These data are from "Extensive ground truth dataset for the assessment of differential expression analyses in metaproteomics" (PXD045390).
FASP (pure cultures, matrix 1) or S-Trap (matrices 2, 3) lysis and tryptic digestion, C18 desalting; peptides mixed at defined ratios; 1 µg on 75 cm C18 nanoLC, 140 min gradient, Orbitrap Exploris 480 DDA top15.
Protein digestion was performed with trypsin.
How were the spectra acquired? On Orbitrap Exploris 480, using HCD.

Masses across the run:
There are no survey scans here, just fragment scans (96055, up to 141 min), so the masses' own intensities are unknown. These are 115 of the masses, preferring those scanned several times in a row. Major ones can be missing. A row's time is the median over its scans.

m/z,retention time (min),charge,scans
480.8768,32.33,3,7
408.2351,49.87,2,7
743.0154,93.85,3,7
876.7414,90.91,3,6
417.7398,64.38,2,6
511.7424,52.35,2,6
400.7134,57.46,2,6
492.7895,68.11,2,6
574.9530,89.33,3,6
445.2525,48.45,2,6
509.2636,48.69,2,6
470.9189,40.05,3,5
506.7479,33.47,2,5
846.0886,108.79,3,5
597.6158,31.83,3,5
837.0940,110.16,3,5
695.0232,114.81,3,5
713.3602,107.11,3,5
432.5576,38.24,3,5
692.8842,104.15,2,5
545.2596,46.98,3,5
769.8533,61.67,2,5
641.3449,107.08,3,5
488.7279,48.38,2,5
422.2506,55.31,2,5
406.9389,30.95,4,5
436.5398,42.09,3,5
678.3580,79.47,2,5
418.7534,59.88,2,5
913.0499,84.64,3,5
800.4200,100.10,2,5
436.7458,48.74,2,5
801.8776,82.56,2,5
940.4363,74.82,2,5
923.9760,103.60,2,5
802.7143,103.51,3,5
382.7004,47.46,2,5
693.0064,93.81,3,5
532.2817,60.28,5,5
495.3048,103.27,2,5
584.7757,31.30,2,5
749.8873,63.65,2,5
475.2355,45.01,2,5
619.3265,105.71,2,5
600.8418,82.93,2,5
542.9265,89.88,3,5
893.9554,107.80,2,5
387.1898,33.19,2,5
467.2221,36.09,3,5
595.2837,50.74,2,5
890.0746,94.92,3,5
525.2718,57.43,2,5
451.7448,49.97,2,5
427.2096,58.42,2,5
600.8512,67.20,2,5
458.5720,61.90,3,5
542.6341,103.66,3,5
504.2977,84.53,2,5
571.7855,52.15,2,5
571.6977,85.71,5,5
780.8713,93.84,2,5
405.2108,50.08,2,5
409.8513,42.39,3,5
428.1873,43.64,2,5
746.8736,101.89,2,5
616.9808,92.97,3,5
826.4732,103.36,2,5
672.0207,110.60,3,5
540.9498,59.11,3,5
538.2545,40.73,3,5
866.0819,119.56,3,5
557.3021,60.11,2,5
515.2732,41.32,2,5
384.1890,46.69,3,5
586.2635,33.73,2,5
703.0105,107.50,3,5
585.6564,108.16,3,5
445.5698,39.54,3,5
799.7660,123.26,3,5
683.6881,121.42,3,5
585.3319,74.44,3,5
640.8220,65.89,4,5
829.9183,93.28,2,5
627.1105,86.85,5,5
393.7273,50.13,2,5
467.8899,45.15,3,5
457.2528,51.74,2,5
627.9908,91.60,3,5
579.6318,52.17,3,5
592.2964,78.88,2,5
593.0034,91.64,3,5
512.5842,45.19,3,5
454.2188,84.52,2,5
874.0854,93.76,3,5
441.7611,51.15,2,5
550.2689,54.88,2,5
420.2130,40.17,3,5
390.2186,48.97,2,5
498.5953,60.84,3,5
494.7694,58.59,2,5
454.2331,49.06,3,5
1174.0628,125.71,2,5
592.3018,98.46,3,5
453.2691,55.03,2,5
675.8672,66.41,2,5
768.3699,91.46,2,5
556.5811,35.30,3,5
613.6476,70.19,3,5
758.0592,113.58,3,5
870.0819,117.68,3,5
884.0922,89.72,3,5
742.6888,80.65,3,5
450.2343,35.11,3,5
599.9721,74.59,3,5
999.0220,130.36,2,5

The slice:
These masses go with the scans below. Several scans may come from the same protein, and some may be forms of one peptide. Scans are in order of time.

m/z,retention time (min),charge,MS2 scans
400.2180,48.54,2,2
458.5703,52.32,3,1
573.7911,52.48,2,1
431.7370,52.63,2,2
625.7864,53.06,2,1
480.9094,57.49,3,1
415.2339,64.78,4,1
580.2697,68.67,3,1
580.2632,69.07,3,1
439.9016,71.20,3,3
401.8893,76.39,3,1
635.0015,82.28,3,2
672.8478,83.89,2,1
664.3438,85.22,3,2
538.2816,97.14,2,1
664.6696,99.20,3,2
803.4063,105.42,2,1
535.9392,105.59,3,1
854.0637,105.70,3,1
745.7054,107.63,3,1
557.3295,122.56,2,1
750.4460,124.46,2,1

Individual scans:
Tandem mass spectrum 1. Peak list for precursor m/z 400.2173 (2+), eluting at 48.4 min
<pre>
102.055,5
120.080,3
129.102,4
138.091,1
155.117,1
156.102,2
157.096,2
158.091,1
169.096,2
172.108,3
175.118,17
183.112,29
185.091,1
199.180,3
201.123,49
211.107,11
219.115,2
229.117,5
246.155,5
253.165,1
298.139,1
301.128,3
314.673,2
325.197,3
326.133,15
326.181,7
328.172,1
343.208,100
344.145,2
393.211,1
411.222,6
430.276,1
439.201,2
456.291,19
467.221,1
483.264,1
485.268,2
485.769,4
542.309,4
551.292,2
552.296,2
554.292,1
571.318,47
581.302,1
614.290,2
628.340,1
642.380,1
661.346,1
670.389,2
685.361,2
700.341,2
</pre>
Ions assigned: 175.118 is y1+ | 246.155 is y2+ | 343.208 is y3+ | 571.318 is y5+ | 670.389 is y6+ | 229.117 is b2+ | 158.091 is y1-NH3+ | 325.197 is y3-H2O+ | 326.181 is y3-NH3+ | 211.107 is b2-H2O+ | 102.055 is a1+ | 201.123 is a2+ | 169.096 is PA internal | 298.139 is EPA internal
Hits: {"EVVEPAR": "45%", "VEIDPAR": "40%"}
Different peptides fit this precursor.

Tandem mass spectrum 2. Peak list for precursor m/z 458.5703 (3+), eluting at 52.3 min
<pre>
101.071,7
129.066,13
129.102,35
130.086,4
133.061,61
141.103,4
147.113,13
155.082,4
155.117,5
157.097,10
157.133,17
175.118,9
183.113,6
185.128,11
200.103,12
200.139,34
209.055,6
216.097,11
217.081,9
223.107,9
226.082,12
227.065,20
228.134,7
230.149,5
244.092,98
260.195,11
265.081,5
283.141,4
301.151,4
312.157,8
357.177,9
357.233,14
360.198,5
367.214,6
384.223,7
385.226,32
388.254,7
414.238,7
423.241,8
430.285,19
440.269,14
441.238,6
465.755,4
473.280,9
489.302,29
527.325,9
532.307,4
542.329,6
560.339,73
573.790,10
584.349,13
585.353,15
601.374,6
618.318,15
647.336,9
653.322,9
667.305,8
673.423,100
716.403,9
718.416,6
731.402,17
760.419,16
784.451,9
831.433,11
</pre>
Ions assigned: 175.118 is y1+ | 360.198 is y3+ | 473.280 is y4+ | 601.374 is y5+ | 716.403 is y6+ | 831.433 is y7+ | 465.755 is y8++ | 573.790 is y10++ | 228.134 is b2+ | 584.349 is y5-NH3+ | 312.157 is b3-NH3+ | 200.139 is a2+
Hits: {"NITDVDDKINAR": "90%"}
Protein: Cysteine--tRNA ligase (cysS, Q1MJ22, Rhizobium johnstonii)

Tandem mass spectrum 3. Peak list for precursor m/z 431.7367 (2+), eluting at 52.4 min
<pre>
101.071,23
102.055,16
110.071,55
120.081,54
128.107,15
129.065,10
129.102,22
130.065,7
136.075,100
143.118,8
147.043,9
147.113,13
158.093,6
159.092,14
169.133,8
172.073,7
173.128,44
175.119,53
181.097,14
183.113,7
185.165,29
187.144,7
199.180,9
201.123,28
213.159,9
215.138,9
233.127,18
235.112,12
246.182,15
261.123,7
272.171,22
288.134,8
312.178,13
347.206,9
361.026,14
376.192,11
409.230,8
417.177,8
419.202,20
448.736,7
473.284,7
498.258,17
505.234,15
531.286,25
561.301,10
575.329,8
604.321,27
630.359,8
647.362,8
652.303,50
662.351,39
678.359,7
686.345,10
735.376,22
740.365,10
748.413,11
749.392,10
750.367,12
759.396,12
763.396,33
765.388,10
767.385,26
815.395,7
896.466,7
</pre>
Ions assigned: 147.113 is y1+ | 246.182 is y2+ | 561.301 is y4+ | 662.351 is y5+ | 763.396 is y6+ | 201.123 is b2+ | 129.102 is y1-H2O+ | 183.113 is b2-H2O+ | 173.128 is a2+ | 102.055 is immonium E | 159.092 is immonium W
Hits: {"VTTWEVK": "80%"}
Protein: Cysteine--tRNA ligase (cysS, Q1MJ22, Rhizobium johnstonii), if the peptide is right

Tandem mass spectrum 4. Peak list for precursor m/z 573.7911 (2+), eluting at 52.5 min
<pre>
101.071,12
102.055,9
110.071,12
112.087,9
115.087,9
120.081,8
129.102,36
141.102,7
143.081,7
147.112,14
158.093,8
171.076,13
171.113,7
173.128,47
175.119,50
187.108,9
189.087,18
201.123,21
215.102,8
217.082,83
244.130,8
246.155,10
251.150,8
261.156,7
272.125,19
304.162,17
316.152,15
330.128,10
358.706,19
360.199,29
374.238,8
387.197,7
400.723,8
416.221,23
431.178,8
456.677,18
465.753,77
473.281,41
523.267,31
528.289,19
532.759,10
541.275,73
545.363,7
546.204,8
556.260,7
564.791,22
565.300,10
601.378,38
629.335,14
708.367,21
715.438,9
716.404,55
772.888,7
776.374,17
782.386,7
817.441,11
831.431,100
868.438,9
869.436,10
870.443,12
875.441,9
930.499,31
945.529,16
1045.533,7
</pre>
Against scan 2, this peptide measures about 227.12 Da lighter. The peaks in common include scan 2's y1+, y3+, y4+, y5+, y6+, y7+ and y8++.
Ions assigned: 175.119 is y1+ | 246.155 is y2+ | 360.199 is y3+ | 473.281 is y4+ | 601.378 is y5+ | 716.404 is y6+ | 358.706 is y6++ | 831.431 is y7+ | 416.221 is y7++ | 930.499 is y8+ | 465.753 is y8++ | 1045.533 is y9+ | 523.267 is y9++ | 217.082 is b2+ | 316.152 is b3+ | 431.178 is b4+ | 546.204 is b5+ | 158.093 is y1-NH3+ | 189.087 is a2+ | 564.791 is precursor-H2O++ | 187.108 is DV-CO internal | 215.102 is DV internal | 244.130 is DK internal | 330.128 is DVD internal | 112.087 is immonium R-NH3
Hits: {"TDVDDKINAR": "99%"}
Protein: Cysteine--tRNA ligase (cysS, Q1MJ22, Rhizobium johnstonii)

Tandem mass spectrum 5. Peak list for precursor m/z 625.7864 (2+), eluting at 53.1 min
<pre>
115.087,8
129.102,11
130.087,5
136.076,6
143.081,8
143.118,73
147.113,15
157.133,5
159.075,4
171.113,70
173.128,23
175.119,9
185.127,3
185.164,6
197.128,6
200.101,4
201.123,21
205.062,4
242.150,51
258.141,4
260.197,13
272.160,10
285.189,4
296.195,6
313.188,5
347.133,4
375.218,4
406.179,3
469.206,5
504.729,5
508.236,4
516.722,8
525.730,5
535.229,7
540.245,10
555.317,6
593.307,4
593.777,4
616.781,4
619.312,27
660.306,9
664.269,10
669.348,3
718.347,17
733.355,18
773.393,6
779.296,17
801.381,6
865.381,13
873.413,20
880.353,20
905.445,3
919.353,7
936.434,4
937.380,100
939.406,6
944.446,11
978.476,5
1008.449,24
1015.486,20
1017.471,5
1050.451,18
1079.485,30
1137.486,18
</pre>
Ions assigned: 175.119 is y1+ | 406.179 is y3+ | 535.229 is y4+ | 664.269 is y5+ | 779.296 is y6+ | 880.353 is y7+ | 937.380 is y8+ | 1050.451 is y9+ | 525.730 is y9++ | 1137.486 is y10+ | 201.123 is b2+ | 919.353 is y8-H2O+ | 516.722 is y9-H2O++ | 296.195 is b3-H2O+ | 173.128 is a2+ | 616.781 is precursor-H2O++ | 272.160 is IGT internal
Hits: {"ISIGTDEEC[+57.0215]AR": "99%"}
Protein: Histidinol-phosphate aminotransferase (hisC, Q1MAC6, Rhizobium johnstonii)

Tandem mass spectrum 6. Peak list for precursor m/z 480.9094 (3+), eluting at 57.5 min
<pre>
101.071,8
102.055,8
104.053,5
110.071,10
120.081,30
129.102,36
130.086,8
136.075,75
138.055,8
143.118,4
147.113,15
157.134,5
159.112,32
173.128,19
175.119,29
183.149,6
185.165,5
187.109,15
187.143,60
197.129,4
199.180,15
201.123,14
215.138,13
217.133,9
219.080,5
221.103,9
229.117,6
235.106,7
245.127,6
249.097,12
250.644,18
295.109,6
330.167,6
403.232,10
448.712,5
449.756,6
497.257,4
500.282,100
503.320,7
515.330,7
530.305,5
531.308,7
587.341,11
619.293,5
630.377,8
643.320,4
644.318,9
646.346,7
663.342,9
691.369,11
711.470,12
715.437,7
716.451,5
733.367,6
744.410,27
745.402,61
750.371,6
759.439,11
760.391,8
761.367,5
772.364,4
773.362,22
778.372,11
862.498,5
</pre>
Ions assigned: 175.119 is y1+ | 403.232 is y3+ | 500.282 is y4+ | 250.644 is y4++ | 663.342 is y5+ | 750.371 is y6+ | 778.372 is b7+ | 120.081 is immonium F | 136.075 is immonium Y
Hits: {"VKDSFNSYPLDR": "90%"}
Protein: Histidinol-phosphate aminotransferase (hisC, Q1MAC6, Rhizobium johnstonii)

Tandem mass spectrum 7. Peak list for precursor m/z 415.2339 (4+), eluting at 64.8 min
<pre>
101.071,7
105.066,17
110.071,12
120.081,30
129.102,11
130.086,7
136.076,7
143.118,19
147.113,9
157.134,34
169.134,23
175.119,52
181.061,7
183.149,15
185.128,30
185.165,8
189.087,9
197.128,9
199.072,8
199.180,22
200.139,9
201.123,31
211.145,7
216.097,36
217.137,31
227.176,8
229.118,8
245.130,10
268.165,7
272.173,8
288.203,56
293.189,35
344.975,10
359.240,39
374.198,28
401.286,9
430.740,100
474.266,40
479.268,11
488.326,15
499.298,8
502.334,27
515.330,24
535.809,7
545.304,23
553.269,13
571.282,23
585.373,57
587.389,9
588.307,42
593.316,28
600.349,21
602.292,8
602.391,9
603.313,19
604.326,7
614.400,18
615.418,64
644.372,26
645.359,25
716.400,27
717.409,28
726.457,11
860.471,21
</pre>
Ions assigned: 175.119 is y1+ | 288.203 is y2+ | 359.240 is y3+ | 474.266 is y4+ | 588.307 is y5+ | 185.128 is b2+ | 593.316 is b5+ | 374.198 is b7++ | 860.471 is b8+ | 430.740 is b8++ | 479.268 is b9++ | 535.809 is b10++ | 571.282 is y5-NH3+ | 157.134 is a2+ | 268.165 is PGL internal | 110.071 is immonium H
Hits: {"ALRDHPGLPLNDAIR": "99%"}
Protein: Cysteine--tRNA ligase (cysS, Q1MJ22, Rhizobium johnstonii)

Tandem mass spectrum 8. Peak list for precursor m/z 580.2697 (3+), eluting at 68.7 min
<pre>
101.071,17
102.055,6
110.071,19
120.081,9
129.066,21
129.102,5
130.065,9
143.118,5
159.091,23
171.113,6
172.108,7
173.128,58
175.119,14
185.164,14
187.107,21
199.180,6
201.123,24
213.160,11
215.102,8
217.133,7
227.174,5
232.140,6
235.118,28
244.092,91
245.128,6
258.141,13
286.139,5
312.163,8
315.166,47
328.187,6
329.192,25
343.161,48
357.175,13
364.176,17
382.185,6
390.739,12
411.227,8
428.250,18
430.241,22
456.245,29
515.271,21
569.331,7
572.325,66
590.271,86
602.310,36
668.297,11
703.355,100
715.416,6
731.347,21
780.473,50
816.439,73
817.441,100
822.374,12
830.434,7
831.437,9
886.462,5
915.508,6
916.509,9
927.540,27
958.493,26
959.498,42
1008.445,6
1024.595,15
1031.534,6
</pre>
Ions assigned: 175.119 is y1+ | 232.140 is y2+ | 515.271 is y4+ | 258.141 is y4++ | 602.310 is y5+ | 731.347 is y6+ | 201.123 is b2+ | 668.297 is b6+ | 822.374 is b8+ | 1008.445 is b9+ | 357.175 is y6-H2O++ | 173.128 is a2+ | 102.055 is immonium E | 110.071 is immonium H | 159.091 is immonium W
Hits: {"LSSHNEPGWESPWGR": "99%"}
Protein: Cysteine--tRNA ligase (cysS, Q1MJ22, Rhizobium johnstonii)

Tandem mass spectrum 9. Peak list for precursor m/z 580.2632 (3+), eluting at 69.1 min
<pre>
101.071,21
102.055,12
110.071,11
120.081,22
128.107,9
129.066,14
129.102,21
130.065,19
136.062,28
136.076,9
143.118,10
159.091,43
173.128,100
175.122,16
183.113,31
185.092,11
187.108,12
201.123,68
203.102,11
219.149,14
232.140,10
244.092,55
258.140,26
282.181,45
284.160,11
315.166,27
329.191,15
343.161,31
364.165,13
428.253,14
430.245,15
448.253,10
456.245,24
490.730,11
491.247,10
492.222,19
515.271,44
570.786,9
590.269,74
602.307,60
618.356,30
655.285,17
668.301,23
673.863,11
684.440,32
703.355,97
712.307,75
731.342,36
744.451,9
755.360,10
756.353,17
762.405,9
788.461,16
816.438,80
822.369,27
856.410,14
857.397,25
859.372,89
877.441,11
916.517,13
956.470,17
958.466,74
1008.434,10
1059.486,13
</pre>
The same precursor as scan 8 and at about the same time. The peaks in common include that scan's b8+, b9+, y1+, y2+, y4+, y4++, y5+ and y6+.
Ions assigned: 175.122 is y1+ | 232.140 is y2+ | 515.271 is y4+ | 258.140 is y4++ | 602.307 is y5+ | 731.342 is y6+ | 201.123 is b2+ | 668.301 is b6+ | 822.369 is b8+ | 1008.434 is b9+ | 183.113 is b2-H2O+ | 173.128 is a2+ | 102.055 is immonium E | 110.071 is immonium H | 159.091 is immonium W
Hits: {"LSSHNEPGWESPWGR": "90%"}
Protein: Cysteine--tRNA ligase (cysS, Q1MJ22, Rhizobium johnstonii)

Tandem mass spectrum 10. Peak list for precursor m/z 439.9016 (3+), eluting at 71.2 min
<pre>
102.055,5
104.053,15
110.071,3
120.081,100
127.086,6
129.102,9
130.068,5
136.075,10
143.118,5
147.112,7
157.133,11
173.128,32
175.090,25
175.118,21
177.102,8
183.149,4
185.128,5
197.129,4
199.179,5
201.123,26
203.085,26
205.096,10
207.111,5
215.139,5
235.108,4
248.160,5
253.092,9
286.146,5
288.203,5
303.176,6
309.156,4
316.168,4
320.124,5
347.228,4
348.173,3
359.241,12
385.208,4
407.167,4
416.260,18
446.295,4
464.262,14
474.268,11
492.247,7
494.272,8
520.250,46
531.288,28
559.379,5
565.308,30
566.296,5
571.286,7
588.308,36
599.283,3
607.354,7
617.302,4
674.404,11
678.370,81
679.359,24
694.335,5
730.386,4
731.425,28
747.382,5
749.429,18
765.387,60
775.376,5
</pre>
Compared with scan 7, the neutral mass is about 340.22 Da lighter. The peaks in common include scan 7's y1+, y2+, y3+, y4+ and y5+. Shifted by that mass, divided by the ion's charge: scan 7's b5+ to 253.092 (b2+ here), b8+ to 520.250 (b5+ here), b9++ to 309.156 (b6++ here).
Ions assigned: 175.118 is y1+ | 288.203 is y2+ | 359.241 is y3+ | 474.268 is y4+ | 588.308 is y5+ | 253.092 is b2+ | 407.167 is b4+ | 520.250 is b5+ | 617.302 is b6+ | 309.156 is b6++ | 730.386 is b7+ | 571.286 is y5-NH3+ | 286.146 is y5-NH3++ | 110.071 is immonium H
Hits: {"DHPGLPLNDAIR": "99%"}
Protein: Cysteine--tRNA ligase (cysS, Q1MJ22, Rhizobium johnstonii)

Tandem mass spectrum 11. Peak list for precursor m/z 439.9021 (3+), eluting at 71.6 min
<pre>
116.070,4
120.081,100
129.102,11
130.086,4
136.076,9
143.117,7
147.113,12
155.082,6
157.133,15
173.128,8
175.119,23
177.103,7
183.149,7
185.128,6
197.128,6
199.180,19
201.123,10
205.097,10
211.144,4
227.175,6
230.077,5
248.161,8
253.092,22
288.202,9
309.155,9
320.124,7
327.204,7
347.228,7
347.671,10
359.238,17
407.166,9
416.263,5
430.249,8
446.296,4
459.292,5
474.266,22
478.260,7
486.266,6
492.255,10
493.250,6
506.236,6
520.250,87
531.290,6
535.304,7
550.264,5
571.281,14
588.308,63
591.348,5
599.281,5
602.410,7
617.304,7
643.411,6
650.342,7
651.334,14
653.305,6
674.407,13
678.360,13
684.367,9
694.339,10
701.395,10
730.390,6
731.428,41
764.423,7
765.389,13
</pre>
The same precursor as scan 10 and at about the same time. Shared peaks include scan 10's b6+, b6++, b7+, y1+, y2+, y3+, y4+ and y5+.
Ions assigned: 175.119 is y1+ | 288.202 is y2+ | 359.238 is y3+ | 474.266 is y4+ | 588.308 is y5+ | 701.395 is y6+ | 253.092 is b2+ | 407.166 is b4+ | 520.250 is b5+ | 617.304 is b6+ | 309.155 is b6++ | 730.390 is b7+ | 571.281 is y5-NH3+ | 684.367 is y6-NH3+ | 492.255 is a5+
Hits: {"DHPGLPLNDAIR": "99%"}
Protein: Cysteine--tRNA ligase (cysS, Q1MJ22, Rhizobium johnstonii)
Another precursor seems to contribute: FGDLVVTK/2 at m/z 439.75, with 147.113 is y1+ | 205.097 is b2+ | 248.161 is y2+ | 320.124 is b3+ | 347.228 is y3+ | 446.296 is y4+ | 674.407 is y6+ | 731.428 is y7+

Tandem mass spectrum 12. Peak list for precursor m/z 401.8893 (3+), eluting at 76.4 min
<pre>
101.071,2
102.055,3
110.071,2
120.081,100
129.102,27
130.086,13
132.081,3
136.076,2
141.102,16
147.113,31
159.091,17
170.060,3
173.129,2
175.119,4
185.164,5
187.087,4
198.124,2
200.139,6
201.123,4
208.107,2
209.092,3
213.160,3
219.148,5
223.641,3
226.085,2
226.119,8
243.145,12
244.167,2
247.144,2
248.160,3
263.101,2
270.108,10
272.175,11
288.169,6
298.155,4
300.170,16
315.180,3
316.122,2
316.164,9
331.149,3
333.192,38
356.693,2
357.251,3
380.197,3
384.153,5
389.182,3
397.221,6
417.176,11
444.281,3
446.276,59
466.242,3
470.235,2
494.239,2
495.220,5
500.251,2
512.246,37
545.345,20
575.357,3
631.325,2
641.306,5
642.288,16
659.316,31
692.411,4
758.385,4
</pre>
Ions assigned: 147.113 is y1+ | 333.192 is y2+ | 446.276 is y3+ | 223.641 is y3++ | 545.345 is y4+ | 692.411 is y5+ | 243.145 is b2+ | 397.221 is b4+ | 512.246 is b5+ | 659.316 is b6+ | 758.385 is b7+ | 129.102 is y1-H2O+ | 130.086 is y1-NH3+ | 315.180 is y2-H2O+ | 316.164 is y2-NH3+ | 226.119 is b2-NH3+ | 380.197 is b4-NH3+ | 494.239 is b5-H2O+ | 495.220 is b5-NH3+ | 641.306 is b6-H2O+ | 642.288 is b6-NH3+ | 185.164 is VL-CO internal | 213.160 is VL internal | 219.148 is FV-CO internal | 247.144 is FV internal | 263.101 is DF internal | 270.108 is PGD internal | 272.175 is LW-CO internal | 300.170 is LW internal | 384.153 is NPGD internal | 417.176 is PGDF internal | 120.081 is immonium F | 159.091 is immonium W
Hits: {"KNPGDFVLWK": "99%"}
Protein: Cysteine--tRNA ligase (cysS, Q1MJ22, Rhizobium johnstonii)

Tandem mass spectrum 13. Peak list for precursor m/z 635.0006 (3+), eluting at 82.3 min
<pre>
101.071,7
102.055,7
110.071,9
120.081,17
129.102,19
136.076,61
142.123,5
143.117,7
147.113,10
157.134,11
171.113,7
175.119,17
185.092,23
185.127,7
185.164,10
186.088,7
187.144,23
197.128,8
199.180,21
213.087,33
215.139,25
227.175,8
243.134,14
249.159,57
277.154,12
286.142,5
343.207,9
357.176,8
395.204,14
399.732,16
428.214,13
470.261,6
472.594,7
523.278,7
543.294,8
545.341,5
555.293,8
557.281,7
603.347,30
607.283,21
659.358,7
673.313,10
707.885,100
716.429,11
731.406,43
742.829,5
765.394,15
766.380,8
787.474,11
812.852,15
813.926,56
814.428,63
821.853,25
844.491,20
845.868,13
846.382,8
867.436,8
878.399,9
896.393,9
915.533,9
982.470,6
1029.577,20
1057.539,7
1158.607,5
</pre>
Ions assigned: 175.119 is y1+ | 659.358 is y12++ | 707.885 is y13++ | 765.394 is y14++ | 813.926 is y15++ | 277.154 is b2+ | 673.313 is b6+ | 399.732 is y7-H2O++ | 249.159 is a2+ | 357.176 is PSAT internal | 102.055 is immonium E | 136.076 is immonium Y | 814.428 is y15++ 13C
Hits: {"LYPDPSATELRETIAAR": "65%", "LYPDPTASELRETIAAR": "25%"}
Different peptides fit this precursor.
Protein: Histidinol-phosphate aminotransferase (hisC, Q1MAC6, Rhizobium johnstonii), if the peptide is right

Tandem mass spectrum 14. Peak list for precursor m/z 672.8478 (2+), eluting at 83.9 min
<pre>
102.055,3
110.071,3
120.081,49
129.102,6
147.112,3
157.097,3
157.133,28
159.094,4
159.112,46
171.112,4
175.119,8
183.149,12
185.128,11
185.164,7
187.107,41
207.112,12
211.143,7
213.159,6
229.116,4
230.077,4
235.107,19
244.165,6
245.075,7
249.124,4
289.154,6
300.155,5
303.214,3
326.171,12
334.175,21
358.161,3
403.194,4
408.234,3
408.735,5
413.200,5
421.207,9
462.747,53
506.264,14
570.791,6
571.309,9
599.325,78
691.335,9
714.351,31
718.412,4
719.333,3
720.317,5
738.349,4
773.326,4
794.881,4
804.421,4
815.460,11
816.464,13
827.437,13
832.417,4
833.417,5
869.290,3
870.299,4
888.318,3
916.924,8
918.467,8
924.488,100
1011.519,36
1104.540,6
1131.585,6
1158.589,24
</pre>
Ions assigned: 175.119 is y1+ | 599.325 is y5+ | 714.351 is y6+ | 827.437 is y7+ | 924.488 is y8+ | 462.747 is y8++ | 1011.519 is y9+ | 506.264 is y9++ | 1158.589 is y10+ | 187.107 is b2+ | 334.175 is b3+ | 421.207 is b4+ | 570.791 is y10-H2O++ | 403.194 is b4-H2O+ | 159.112 is a2+ | 183.149 is PI-CO internal | 207.112 is FS-CO internal | 211.143 is PI internal | 229.116 is ID internal | 235.107 is FS internal | 326.171 is PID internal | 413.200 is SPID internal | 120.081 is immonium F
Hits: {"SVFSPIDPNNVR": "99%"}
Protein: Cysteine--tRNA ligase (cysS, Q1MJ22, Rhizobium johnstonii)
Another precursor seems to contribute: ALDELENQWNLGESDRK/3 at m/z 672.99, with 147.112 is y1+ | 185.128 is b2+ | 300.155 is b3+ | 303.214 is y2+ | 691.335 is y6+ | 804.421 is y7+ | 918.467 is y8+ | 1104.540 is y9+

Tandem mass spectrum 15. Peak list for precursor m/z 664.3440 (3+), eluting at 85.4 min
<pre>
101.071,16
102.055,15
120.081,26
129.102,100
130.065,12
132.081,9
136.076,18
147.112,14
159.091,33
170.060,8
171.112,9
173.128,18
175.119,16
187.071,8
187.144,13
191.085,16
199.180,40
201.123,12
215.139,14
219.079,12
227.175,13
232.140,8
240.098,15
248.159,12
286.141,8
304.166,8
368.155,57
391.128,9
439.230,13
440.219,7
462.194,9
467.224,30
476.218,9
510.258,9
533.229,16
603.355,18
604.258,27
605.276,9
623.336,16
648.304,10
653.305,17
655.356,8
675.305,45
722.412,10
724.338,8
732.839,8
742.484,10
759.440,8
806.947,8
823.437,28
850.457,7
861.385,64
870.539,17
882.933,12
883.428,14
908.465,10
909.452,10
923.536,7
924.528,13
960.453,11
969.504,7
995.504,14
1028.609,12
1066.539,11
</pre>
Ions assigned: 147.112 is y1+ | 248.159 is y2+ | 510.258 is y4+ | 623.336 is y5+ | 722.412 is y6+ | 908.465 is y8+ | 995.504 is y9+ | 1066.539 is y10+ | 882.933 is y17++ | 227.175 is b2+ | 129.102 is y1-H2O+ | 199.180 is a2+ | 102.055 is immonium E | 120.081 is immonium F | 136.076 is immonium Y | 883.428 is y17++ 13C
Hits: {"LIGNGHAYVASGEVLFDTK": "99%"}
Protein: Cysteine--tRNA ligase (cysS, Q1MJ22, Rhizobium johnstonii)

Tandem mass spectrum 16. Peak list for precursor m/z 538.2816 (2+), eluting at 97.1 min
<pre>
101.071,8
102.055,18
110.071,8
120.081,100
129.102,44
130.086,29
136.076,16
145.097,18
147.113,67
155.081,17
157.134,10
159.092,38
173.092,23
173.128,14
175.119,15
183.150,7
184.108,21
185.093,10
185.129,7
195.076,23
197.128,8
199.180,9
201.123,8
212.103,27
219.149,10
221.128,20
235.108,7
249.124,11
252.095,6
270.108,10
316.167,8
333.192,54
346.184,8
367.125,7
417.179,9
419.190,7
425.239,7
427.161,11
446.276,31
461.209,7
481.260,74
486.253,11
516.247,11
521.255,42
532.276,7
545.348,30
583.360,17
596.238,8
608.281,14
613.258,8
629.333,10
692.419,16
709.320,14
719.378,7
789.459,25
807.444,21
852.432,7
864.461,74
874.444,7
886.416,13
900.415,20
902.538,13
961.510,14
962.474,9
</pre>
Against scan 12, this peptide measures about 128.10 Da lighter. Shared peaks include scan 12's y1+, y2+, y3+, y4+ and y5+.
Ions assigned: 147.113 is y1+ | 333.192 is y2+ | 446.276 is y3+ | 545.348 is y4+ | 692.419 is y5+ | 807.444 is y6+ | 864.461 is y7+ | 961.510 is y8+ | 481.260 is y8++ | 212.103 is b2+ | 129.102 is y1-H2O+ | 130.086 is y1-NH3+ | 316.167 is y2-NH3+ | 195.076 is b2-NH3+ | 252.095 is b3-NH3+ | 367.125 is b4-NH3+ | 613.258 is b6-NH3+ | 184.108 is a2+ | 155.081 is PG internal | 270.108 is PGD internal | 417.179 is PGDF internal | 419.190 is GDFV internal | 516.247 is PGDFV internal | 629.333 is PGDFVL internal | 120.081 is immonium F | 159.092 is immonium W
Hits: {"NPGDFVLWK": "99%"}
Protein: Cysteine--tRNA ligase (cysS, Q1MJ22, Rhizobium johnstonii)

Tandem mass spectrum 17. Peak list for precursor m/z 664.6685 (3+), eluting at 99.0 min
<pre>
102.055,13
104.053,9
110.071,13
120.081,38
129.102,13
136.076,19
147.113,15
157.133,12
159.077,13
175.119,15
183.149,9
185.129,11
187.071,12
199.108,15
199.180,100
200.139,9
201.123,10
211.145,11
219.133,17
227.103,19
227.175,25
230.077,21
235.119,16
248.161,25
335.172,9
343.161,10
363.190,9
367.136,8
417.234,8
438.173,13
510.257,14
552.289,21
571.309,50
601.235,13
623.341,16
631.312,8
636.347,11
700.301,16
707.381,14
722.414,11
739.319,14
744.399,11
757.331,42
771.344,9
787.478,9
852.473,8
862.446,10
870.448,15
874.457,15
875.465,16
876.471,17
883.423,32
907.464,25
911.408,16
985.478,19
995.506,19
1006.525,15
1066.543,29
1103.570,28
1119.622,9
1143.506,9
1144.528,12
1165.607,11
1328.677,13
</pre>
Against scan 15, the neutral mass is about 0.97 Da heavier. Shared peaks include that scan's b2+, y1+, y2+, y4+, y5+, y6+, y9+ and y10+. Moved by the same mass, divided by the ion's charge: scan 15's y17++ to 883.423.
Ions assigned: 147.113 is y1+ | 248.161 is y2+ | 363.190 is y3+ | 510.257 is y4+ | 623.341 is y5+ | 722.414 is y6+ | 995.506 is y9+ | 1066.543 is y10+ | 1165.607 is y11+ | 1328.677 is y12+ | 883.423 is y17++ | 227.175 is b2+ | 129.102 is y1-H2O+ | 199.180 is a2+ | 230.077 is GN[+0.9840]G internal | 343.161 is IGN[+0.9840]G internal | 367.136 is GN[+0.9840]GH internal | 102.055 is immonium E | 110.071 is immonium H | 120.081 is immonium F | 136.076 is immonium Y
Hits: {"LIGN[+0.9840]GHAYVASGEVLFDTK": "85%"}
Protein: Cysteine--tRNA ligase (cysS, Q1MJ22, Rhizobium johnstonii)

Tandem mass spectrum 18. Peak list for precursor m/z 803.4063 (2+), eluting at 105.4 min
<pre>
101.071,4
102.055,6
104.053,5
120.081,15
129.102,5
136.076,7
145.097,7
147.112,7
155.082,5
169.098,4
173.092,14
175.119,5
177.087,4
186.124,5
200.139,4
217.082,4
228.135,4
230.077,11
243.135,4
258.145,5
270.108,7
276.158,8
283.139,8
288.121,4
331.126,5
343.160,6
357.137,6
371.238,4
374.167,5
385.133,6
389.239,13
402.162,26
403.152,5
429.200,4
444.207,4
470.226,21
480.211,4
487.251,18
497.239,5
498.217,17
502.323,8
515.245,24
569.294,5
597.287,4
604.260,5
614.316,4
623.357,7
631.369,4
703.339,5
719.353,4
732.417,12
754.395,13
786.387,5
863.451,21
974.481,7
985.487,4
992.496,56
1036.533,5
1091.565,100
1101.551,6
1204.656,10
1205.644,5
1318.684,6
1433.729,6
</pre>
Ions assigned: 147.112 is y1+ | 276.158 is y2+ | 389.239 is y3+ | 502.323 is y4+ | 631.369 is y5+ | 732.417 is y6+ | 863.451 is y7+ | 992.496 is y8+ | 1091.565 is y9+ | 1204.656 is y10+ | 1318.684 is y11+ | 1433.729 is y12+ | 173.092 is b2+ | 288.121 is b3+ | 402.162 is b4+ | 515.245 is b5+ | 614.316 is b6+ | 129.102 is y1-H2O+ | 258.145 is y2-H2O+ | 974.481 is y8-H2O+ | 155.082 is b2-H2O+ | 270.108 is b3-H2O+ | 385.133 is b4-NH3+ | 497.239 is b5-H2O+ | 498.217 is b5-NH3+ | 597.287 is b6-NH3+ | 145.097 is a2+ | 374.167 is a4+ | 487.251 is a5+ | 200.139 is NI-CO internal | 217.082 is TD internal | 228.135 is NI internal | 230.077 is DN internal | 243.135 is EI internal | 331.126 is TDN internal | 343.160 is DNI internal | 444.207 is TDNI internal | 102.055 is immonium E | 104.053 is immonium M
Hits: {"ATDNIVEMTEIIEK": "99%"}
Protein: Cysteine--tRNA ligase (cysS, Q1MJ22, Rhizobium johnstonii)

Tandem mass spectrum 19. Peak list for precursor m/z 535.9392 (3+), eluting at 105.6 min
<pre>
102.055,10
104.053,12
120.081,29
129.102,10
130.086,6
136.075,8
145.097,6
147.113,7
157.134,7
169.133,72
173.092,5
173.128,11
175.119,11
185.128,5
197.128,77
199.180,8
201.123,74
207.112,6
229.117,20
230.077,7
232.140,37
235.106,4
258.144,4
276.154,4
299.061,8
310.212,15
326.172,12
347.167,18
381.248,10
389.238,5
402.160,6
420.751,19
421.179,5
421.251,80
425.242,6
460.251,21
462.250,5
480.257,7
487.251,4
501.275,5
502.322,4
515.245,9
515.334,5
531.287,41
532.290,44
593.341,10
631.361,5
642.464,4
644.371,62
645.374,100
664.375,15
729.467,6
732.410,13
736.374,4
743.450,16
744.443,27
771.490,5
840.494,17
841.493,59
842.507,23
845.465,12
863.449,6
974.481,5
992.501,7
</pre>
Same neutral mass as scan 18, at another charge and at about the same time. The peaks in common include that scan's y1+, y2+, y3+, y4+, y5+, y6+, y7+ and y8+.
Ions assigned: 147.113 is y1+ | 276.154 is y2+ | 389.238 is y3+ | 502.322 is y4+ | 631.361 is y5+ | 732.410 is y6+ | 863.449 is y7+ | 992.501 is y8+ | 173.092 is b2+ | 402.160 is b4+ | 515.245 is b5+ | 129.102 is y1-H2O+ | 130.086 is y1-NH3+ | 258.144 is y2-H2O+ | 974.481 is y8-H2O+ | 145.097 is a2+ | 487.251 is a5+ | 102.055 is immonium E | 104.053 is immonium M
Hits: {"ATDNIVEMTEIIEK": "90%"}
Protein: Cysteine--tRNA ligase (cysS, Q1MJ22, Rhizobium johnstonii)

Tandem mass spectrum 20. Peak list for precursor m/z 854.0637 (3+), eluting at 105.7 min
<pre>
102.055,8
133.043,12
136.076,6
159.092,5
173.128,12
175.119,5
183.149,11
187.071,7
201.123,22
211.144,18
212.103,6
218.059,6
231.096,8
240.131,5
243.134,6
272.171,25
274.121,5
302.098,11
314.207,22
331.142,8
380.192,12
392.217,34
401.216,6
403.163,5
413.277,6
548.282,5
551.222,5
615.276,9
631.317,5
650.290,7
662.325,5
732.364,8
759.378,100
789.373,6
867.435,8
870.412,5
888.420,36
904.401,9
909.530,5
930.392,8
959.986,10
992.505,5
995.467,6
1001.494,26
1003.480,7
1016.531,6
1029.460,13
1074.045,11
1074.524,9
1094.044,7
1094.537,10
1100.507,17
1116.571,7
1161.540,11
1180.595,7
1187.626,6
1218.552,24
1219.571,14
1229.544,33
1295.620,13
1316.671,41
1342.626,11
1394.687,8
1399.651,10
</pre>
Ions assigned: 175.119 is y1+ | 272.171 is y2+ | 401.216 is y3+ | 548.282 is y4+ | 662.325 is y5+ | 759.378 is y6+ | 380.192 is y6++ | 888.420 is y7+ | 1001.494 is y8+ | 1161.540 is y9+ | 1218.552 is y10+ | 231.096 is b2+ | 930.392 is b8+ | 1029.460 is b9+ | 1100.507 is b10+ | 1229.544 is b11+ | 615.276 is b11++ | 1342.626 is b12+ | 1399.651 is b13+ | 870.412 is y7-H2O+ | 187.071 is AD internal | 212.103 is PN internal | 218.059 is GC[+57.0215] internal | 243.134 is EL internal | 274.121 is C[+57.0215]L internal | 331.142 is LGC[+57.0215] internal | 403.163 is C[+57.0215]LE internal | 102.055 is immonium E | 133.043 is immonium C(cam)
Hits: {"TETQFHADVAELGC[+57.0215]LEPNFEPR": "99%"}
Protein: Cysteine--tRNA ligase (cysS, Q1MJ22, Rhizobium johnstonii)
Another precursor seems to contribute: SLLVDGKPVYDEPLY/2 at m/z 854.45, with 201.123 is b2+ | 314.207 is b3+ | 392.217 is y3+ | 413.277 is b4+ | 995.467 is y8+ | 1180.595 is y10+ | 1187.626 is b11+ | 1295.620 is y11+ | 1316.671 is b12+ | 1394.687 is y12+

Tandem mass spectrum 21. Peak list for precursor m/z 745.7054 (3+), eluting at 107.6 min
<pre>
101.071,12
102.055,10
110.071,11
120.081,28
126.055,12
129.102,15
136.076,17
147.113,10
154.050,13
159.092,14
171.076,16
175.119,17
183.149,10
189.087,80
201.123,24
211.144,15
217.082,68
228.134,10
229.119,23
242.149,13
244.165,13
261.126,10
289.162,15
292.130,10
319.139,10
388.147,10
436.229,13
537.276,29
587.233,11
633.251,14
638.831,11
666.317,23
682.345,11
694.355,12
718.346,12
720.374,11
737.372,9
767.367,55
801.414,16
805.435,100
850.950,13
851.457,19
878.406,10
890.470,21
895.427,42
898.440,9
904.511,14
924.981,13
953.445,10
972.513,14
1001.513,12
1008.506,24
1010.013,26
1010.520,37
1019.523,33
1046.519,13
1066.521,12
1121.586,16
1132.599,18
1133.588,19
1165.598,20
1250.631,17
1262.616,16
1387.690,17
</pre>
Ions assigned: 175.119 is y1+ | 289.162 is y3+ | 436.229 is y4+ | 537.276 is y5+ | 666.317 is y6+ | 767.367 is y7+ | 895.427 is y8+ | 1008.506 is y9+ | 1121.586 is y10+ | 1250.631 is y11+ | 1387.690 is y12+ | 694.355 is y12++ | 801.414 is y14++ | 850.950 is y15++ | 1010.013 is y18++ | 217.082 is b2+ | 388.147 is b4+ | 878.406 is y8-NH3+ | 1001.513 is y18-NH3++ | 189.087 is a2+ | 201.123 is VT internal | 242.149 is LQ internal | 319.139 is GNF internal | 101.071 is immonium Q | 102.055 is immonium E | 110.071 is immonium H | 120.081 is immonium F | 851.457 is y15++ 13C | 1010.520 is y18++ 13C
Hits: {"SEGNFVTIHELLQTETFGGR": "99%"}
Protein: Cysteine--tRNA ligase (cysS, Q1MJ22, Rhizobium johnstonii)

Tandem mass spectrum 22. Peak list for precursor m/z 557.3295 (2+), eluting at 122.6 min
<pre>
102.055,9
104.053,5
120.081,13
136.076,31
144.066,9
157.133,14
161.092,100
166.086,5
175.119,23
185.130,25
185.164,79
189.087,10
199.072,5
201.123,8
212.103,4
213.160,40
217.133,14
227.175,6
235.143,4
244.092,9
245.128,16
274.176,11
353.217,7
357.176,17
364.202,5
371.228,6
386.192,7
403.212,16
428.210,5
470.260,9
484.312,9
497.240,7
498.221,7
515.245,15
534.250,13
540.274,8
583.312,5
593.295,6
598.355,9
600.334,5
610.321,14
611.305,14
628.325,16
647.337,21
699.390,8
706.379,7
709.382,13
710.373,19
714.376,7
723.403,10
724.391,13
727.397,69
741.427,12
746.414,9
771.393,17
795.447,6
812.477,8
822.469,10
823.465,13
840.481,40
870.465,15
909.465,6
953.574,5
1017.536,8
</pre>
Ions assigned: 161.092 is y2+ | 274.176 is y3+ | 213.160 is b2+ | 371.228 is b4+ | 484.312 is b5+ | 598.355 is b6+ | 727.397 is b7+ | 840.481 is b8+ | 353.217 is b4-H2O+ | 709.382 is b7-H2O+ | 710.373 is b7-NH3+ | 822.469 is b8-H2O+ | 185.164 is a2+ | 157.133 is AL-CO internal | 185.130 is AL internal | 227.175 is IL internal | 244.092 is NE internal | 357.176 is LNE internal | 428.210 is ALNE internal | 470.260 is LNEI internal | 102.055 is immonium E
Hits: {"LVSALNEILAA": "99%"}
Protein: Histidinol-phosphate aminotransferase (hisC, Q1MAC6, Rhizobium johnstonii)
Another precursor seems to contribute: DTAGDDALYVLMPMR/3 at m/z 556.60, with 175.119 is y1+ | 403.212 is y3+ | 534.250 is y4+ | 647.337 is y5+ | 909.465 is y7+

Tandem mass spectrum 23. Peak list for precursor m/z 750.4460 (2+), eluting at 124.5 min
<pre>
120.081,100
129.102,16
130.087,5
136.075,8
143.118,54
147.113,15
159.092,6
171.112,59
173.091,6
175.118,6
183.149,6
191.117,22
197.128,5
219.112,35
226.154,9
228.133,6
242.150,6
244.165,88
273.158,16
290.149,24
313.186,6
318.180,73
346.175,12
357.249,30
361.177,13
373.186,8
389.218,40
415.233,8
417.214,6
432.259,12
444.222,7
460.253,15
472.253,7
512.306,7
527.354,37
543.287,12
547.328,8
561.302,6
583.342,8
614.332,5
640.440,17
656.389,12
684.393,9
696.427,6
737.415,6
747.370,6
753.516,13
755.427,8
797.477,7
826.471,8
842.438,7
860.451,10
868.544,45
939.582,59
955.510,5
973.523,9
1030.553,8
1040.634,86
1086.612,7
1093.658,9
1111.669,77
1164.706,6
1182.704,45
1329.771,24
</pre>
Ions assigned: 147.113 is y1+ | 244.165 is y2+ | 357.249 is y3+ | 527.354 is y5+ | 640.440 is y6+ | 753.516 is y7+ | 868.544 is y8+ | 939.582 is y9+ | 1040.634 is y10+ | 1111.669 is y11+ | 1182.704 is y12+ | 1329.771 is y13+ | 171.112 is b2+ | 318.180 is b3+ | 389.218 is b4+ | 460.253 is b5+ | 561.302 is b6+ | 747.370 is b8+ | 860.451 is b9+ | 973.523 is b10+ | 1030.553 is b11+ | 129.102 is y1-H2O+ | 130.087 is y1-NH3+ | 226.154 is y2-H2O+ | 512.306 is y10-NH3++ | 1093.658 is y11-H2O+ | 547.328 is y11-H2O++ | 1164.706 is y12-H2O+ | 583.342 is y12-NH3++ | 656.389 is y13-H2O++ | 543.287 is b6-H2O+ | 614.332 is b7-H2O+ | 842.438 is b9-H2O+ | 143.118 is a2+ | 432.259 is a5+ | 173.091 is AT internal | 191.117 is FA-CO internal | 219.112 is FA internal | 290.149 is FAA internal | 120.081 is immonium F
Hits: {"AVFAATADLLGLLPK": "99%"}
Protein: Cysteine--tRNA ligase (cysS, Q1MJ22, Rhizobium johnstonii)

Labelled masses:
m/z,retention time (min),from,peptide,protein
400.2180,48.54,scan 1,EVVEPAR (only a guess),-
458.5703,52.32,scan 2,NITDVDDKINAR,cysS
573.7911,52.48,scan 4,TDVDDKINAR,cysS
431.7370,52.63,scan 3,VTTWEVK (uncertain),"cysS, if the peptide is right"
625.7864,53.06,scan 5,ISIGTDEEC[+57.0215]AR,hisC
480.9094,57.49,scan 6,VKDSFNSYPLDR,hisC
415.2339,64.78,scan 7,ALRDHPGLPLNDAIR,cysS
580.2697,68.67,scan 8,LSSHNEPGWESPWGR,cysS
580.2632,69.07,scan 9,LSSHNEPGWESPWGR,cysS
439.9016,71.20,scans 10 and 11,DHPGLPLNDAIR,cysS
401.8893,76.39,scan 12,KNPGDFVLWK,cysS
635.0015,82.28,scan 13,LYPDPSATELRETIAAR (uncertain),"hisC, if the peptide is right"
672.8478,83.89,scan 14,SVFSPIDPNNVR,cysS
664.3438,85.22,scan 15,LIGNGHAYVASGEVLFDTK,cysS
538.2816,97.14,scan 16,NPGDFVLWK,cysS
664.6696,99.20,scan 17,LIGN[+0.9840]GHAYVASGEVLFDTK,cysS
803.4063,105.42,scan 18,ATDNIVEMTEIIEK,cysS
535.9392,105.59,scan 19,ATDNIVEMTEIIEK,cysS
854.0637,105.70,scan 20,TETQFHADVAELGC[+57.0215]LEPNFEPR,cysS
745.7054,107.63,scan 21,SEGNFVTIHELLQTETFGGR,cysS
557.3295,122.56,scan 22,LVSALNEILAA,hisC
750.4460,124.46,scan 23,AVFAATADLLGLLPK,cysS

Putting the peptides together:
- Scans 2, 4, 7, 8, 9, 10, 11, 12, 14, 15, 16, 17, 18, 19, 20, 21 and 23: 13 peptides of Cysteine--tRNA ligase (cysS, Q1MJ22, Rhizobium johnstonii). These scans cover residues 18-29, 73-99, 105-159, 188-212, 283-302 and 385-399 of its 463 residues. Scan 3 may belong here too.
- Scans 5, 6 and 22: 3 peptides of Histidinol-phosphate aminotransferase (hisC, Q1MAC6, Rhizobium johnstonii). These scans cover residues 235-246 and 332-353 of its 353 residues. Scan 13 may belong here too.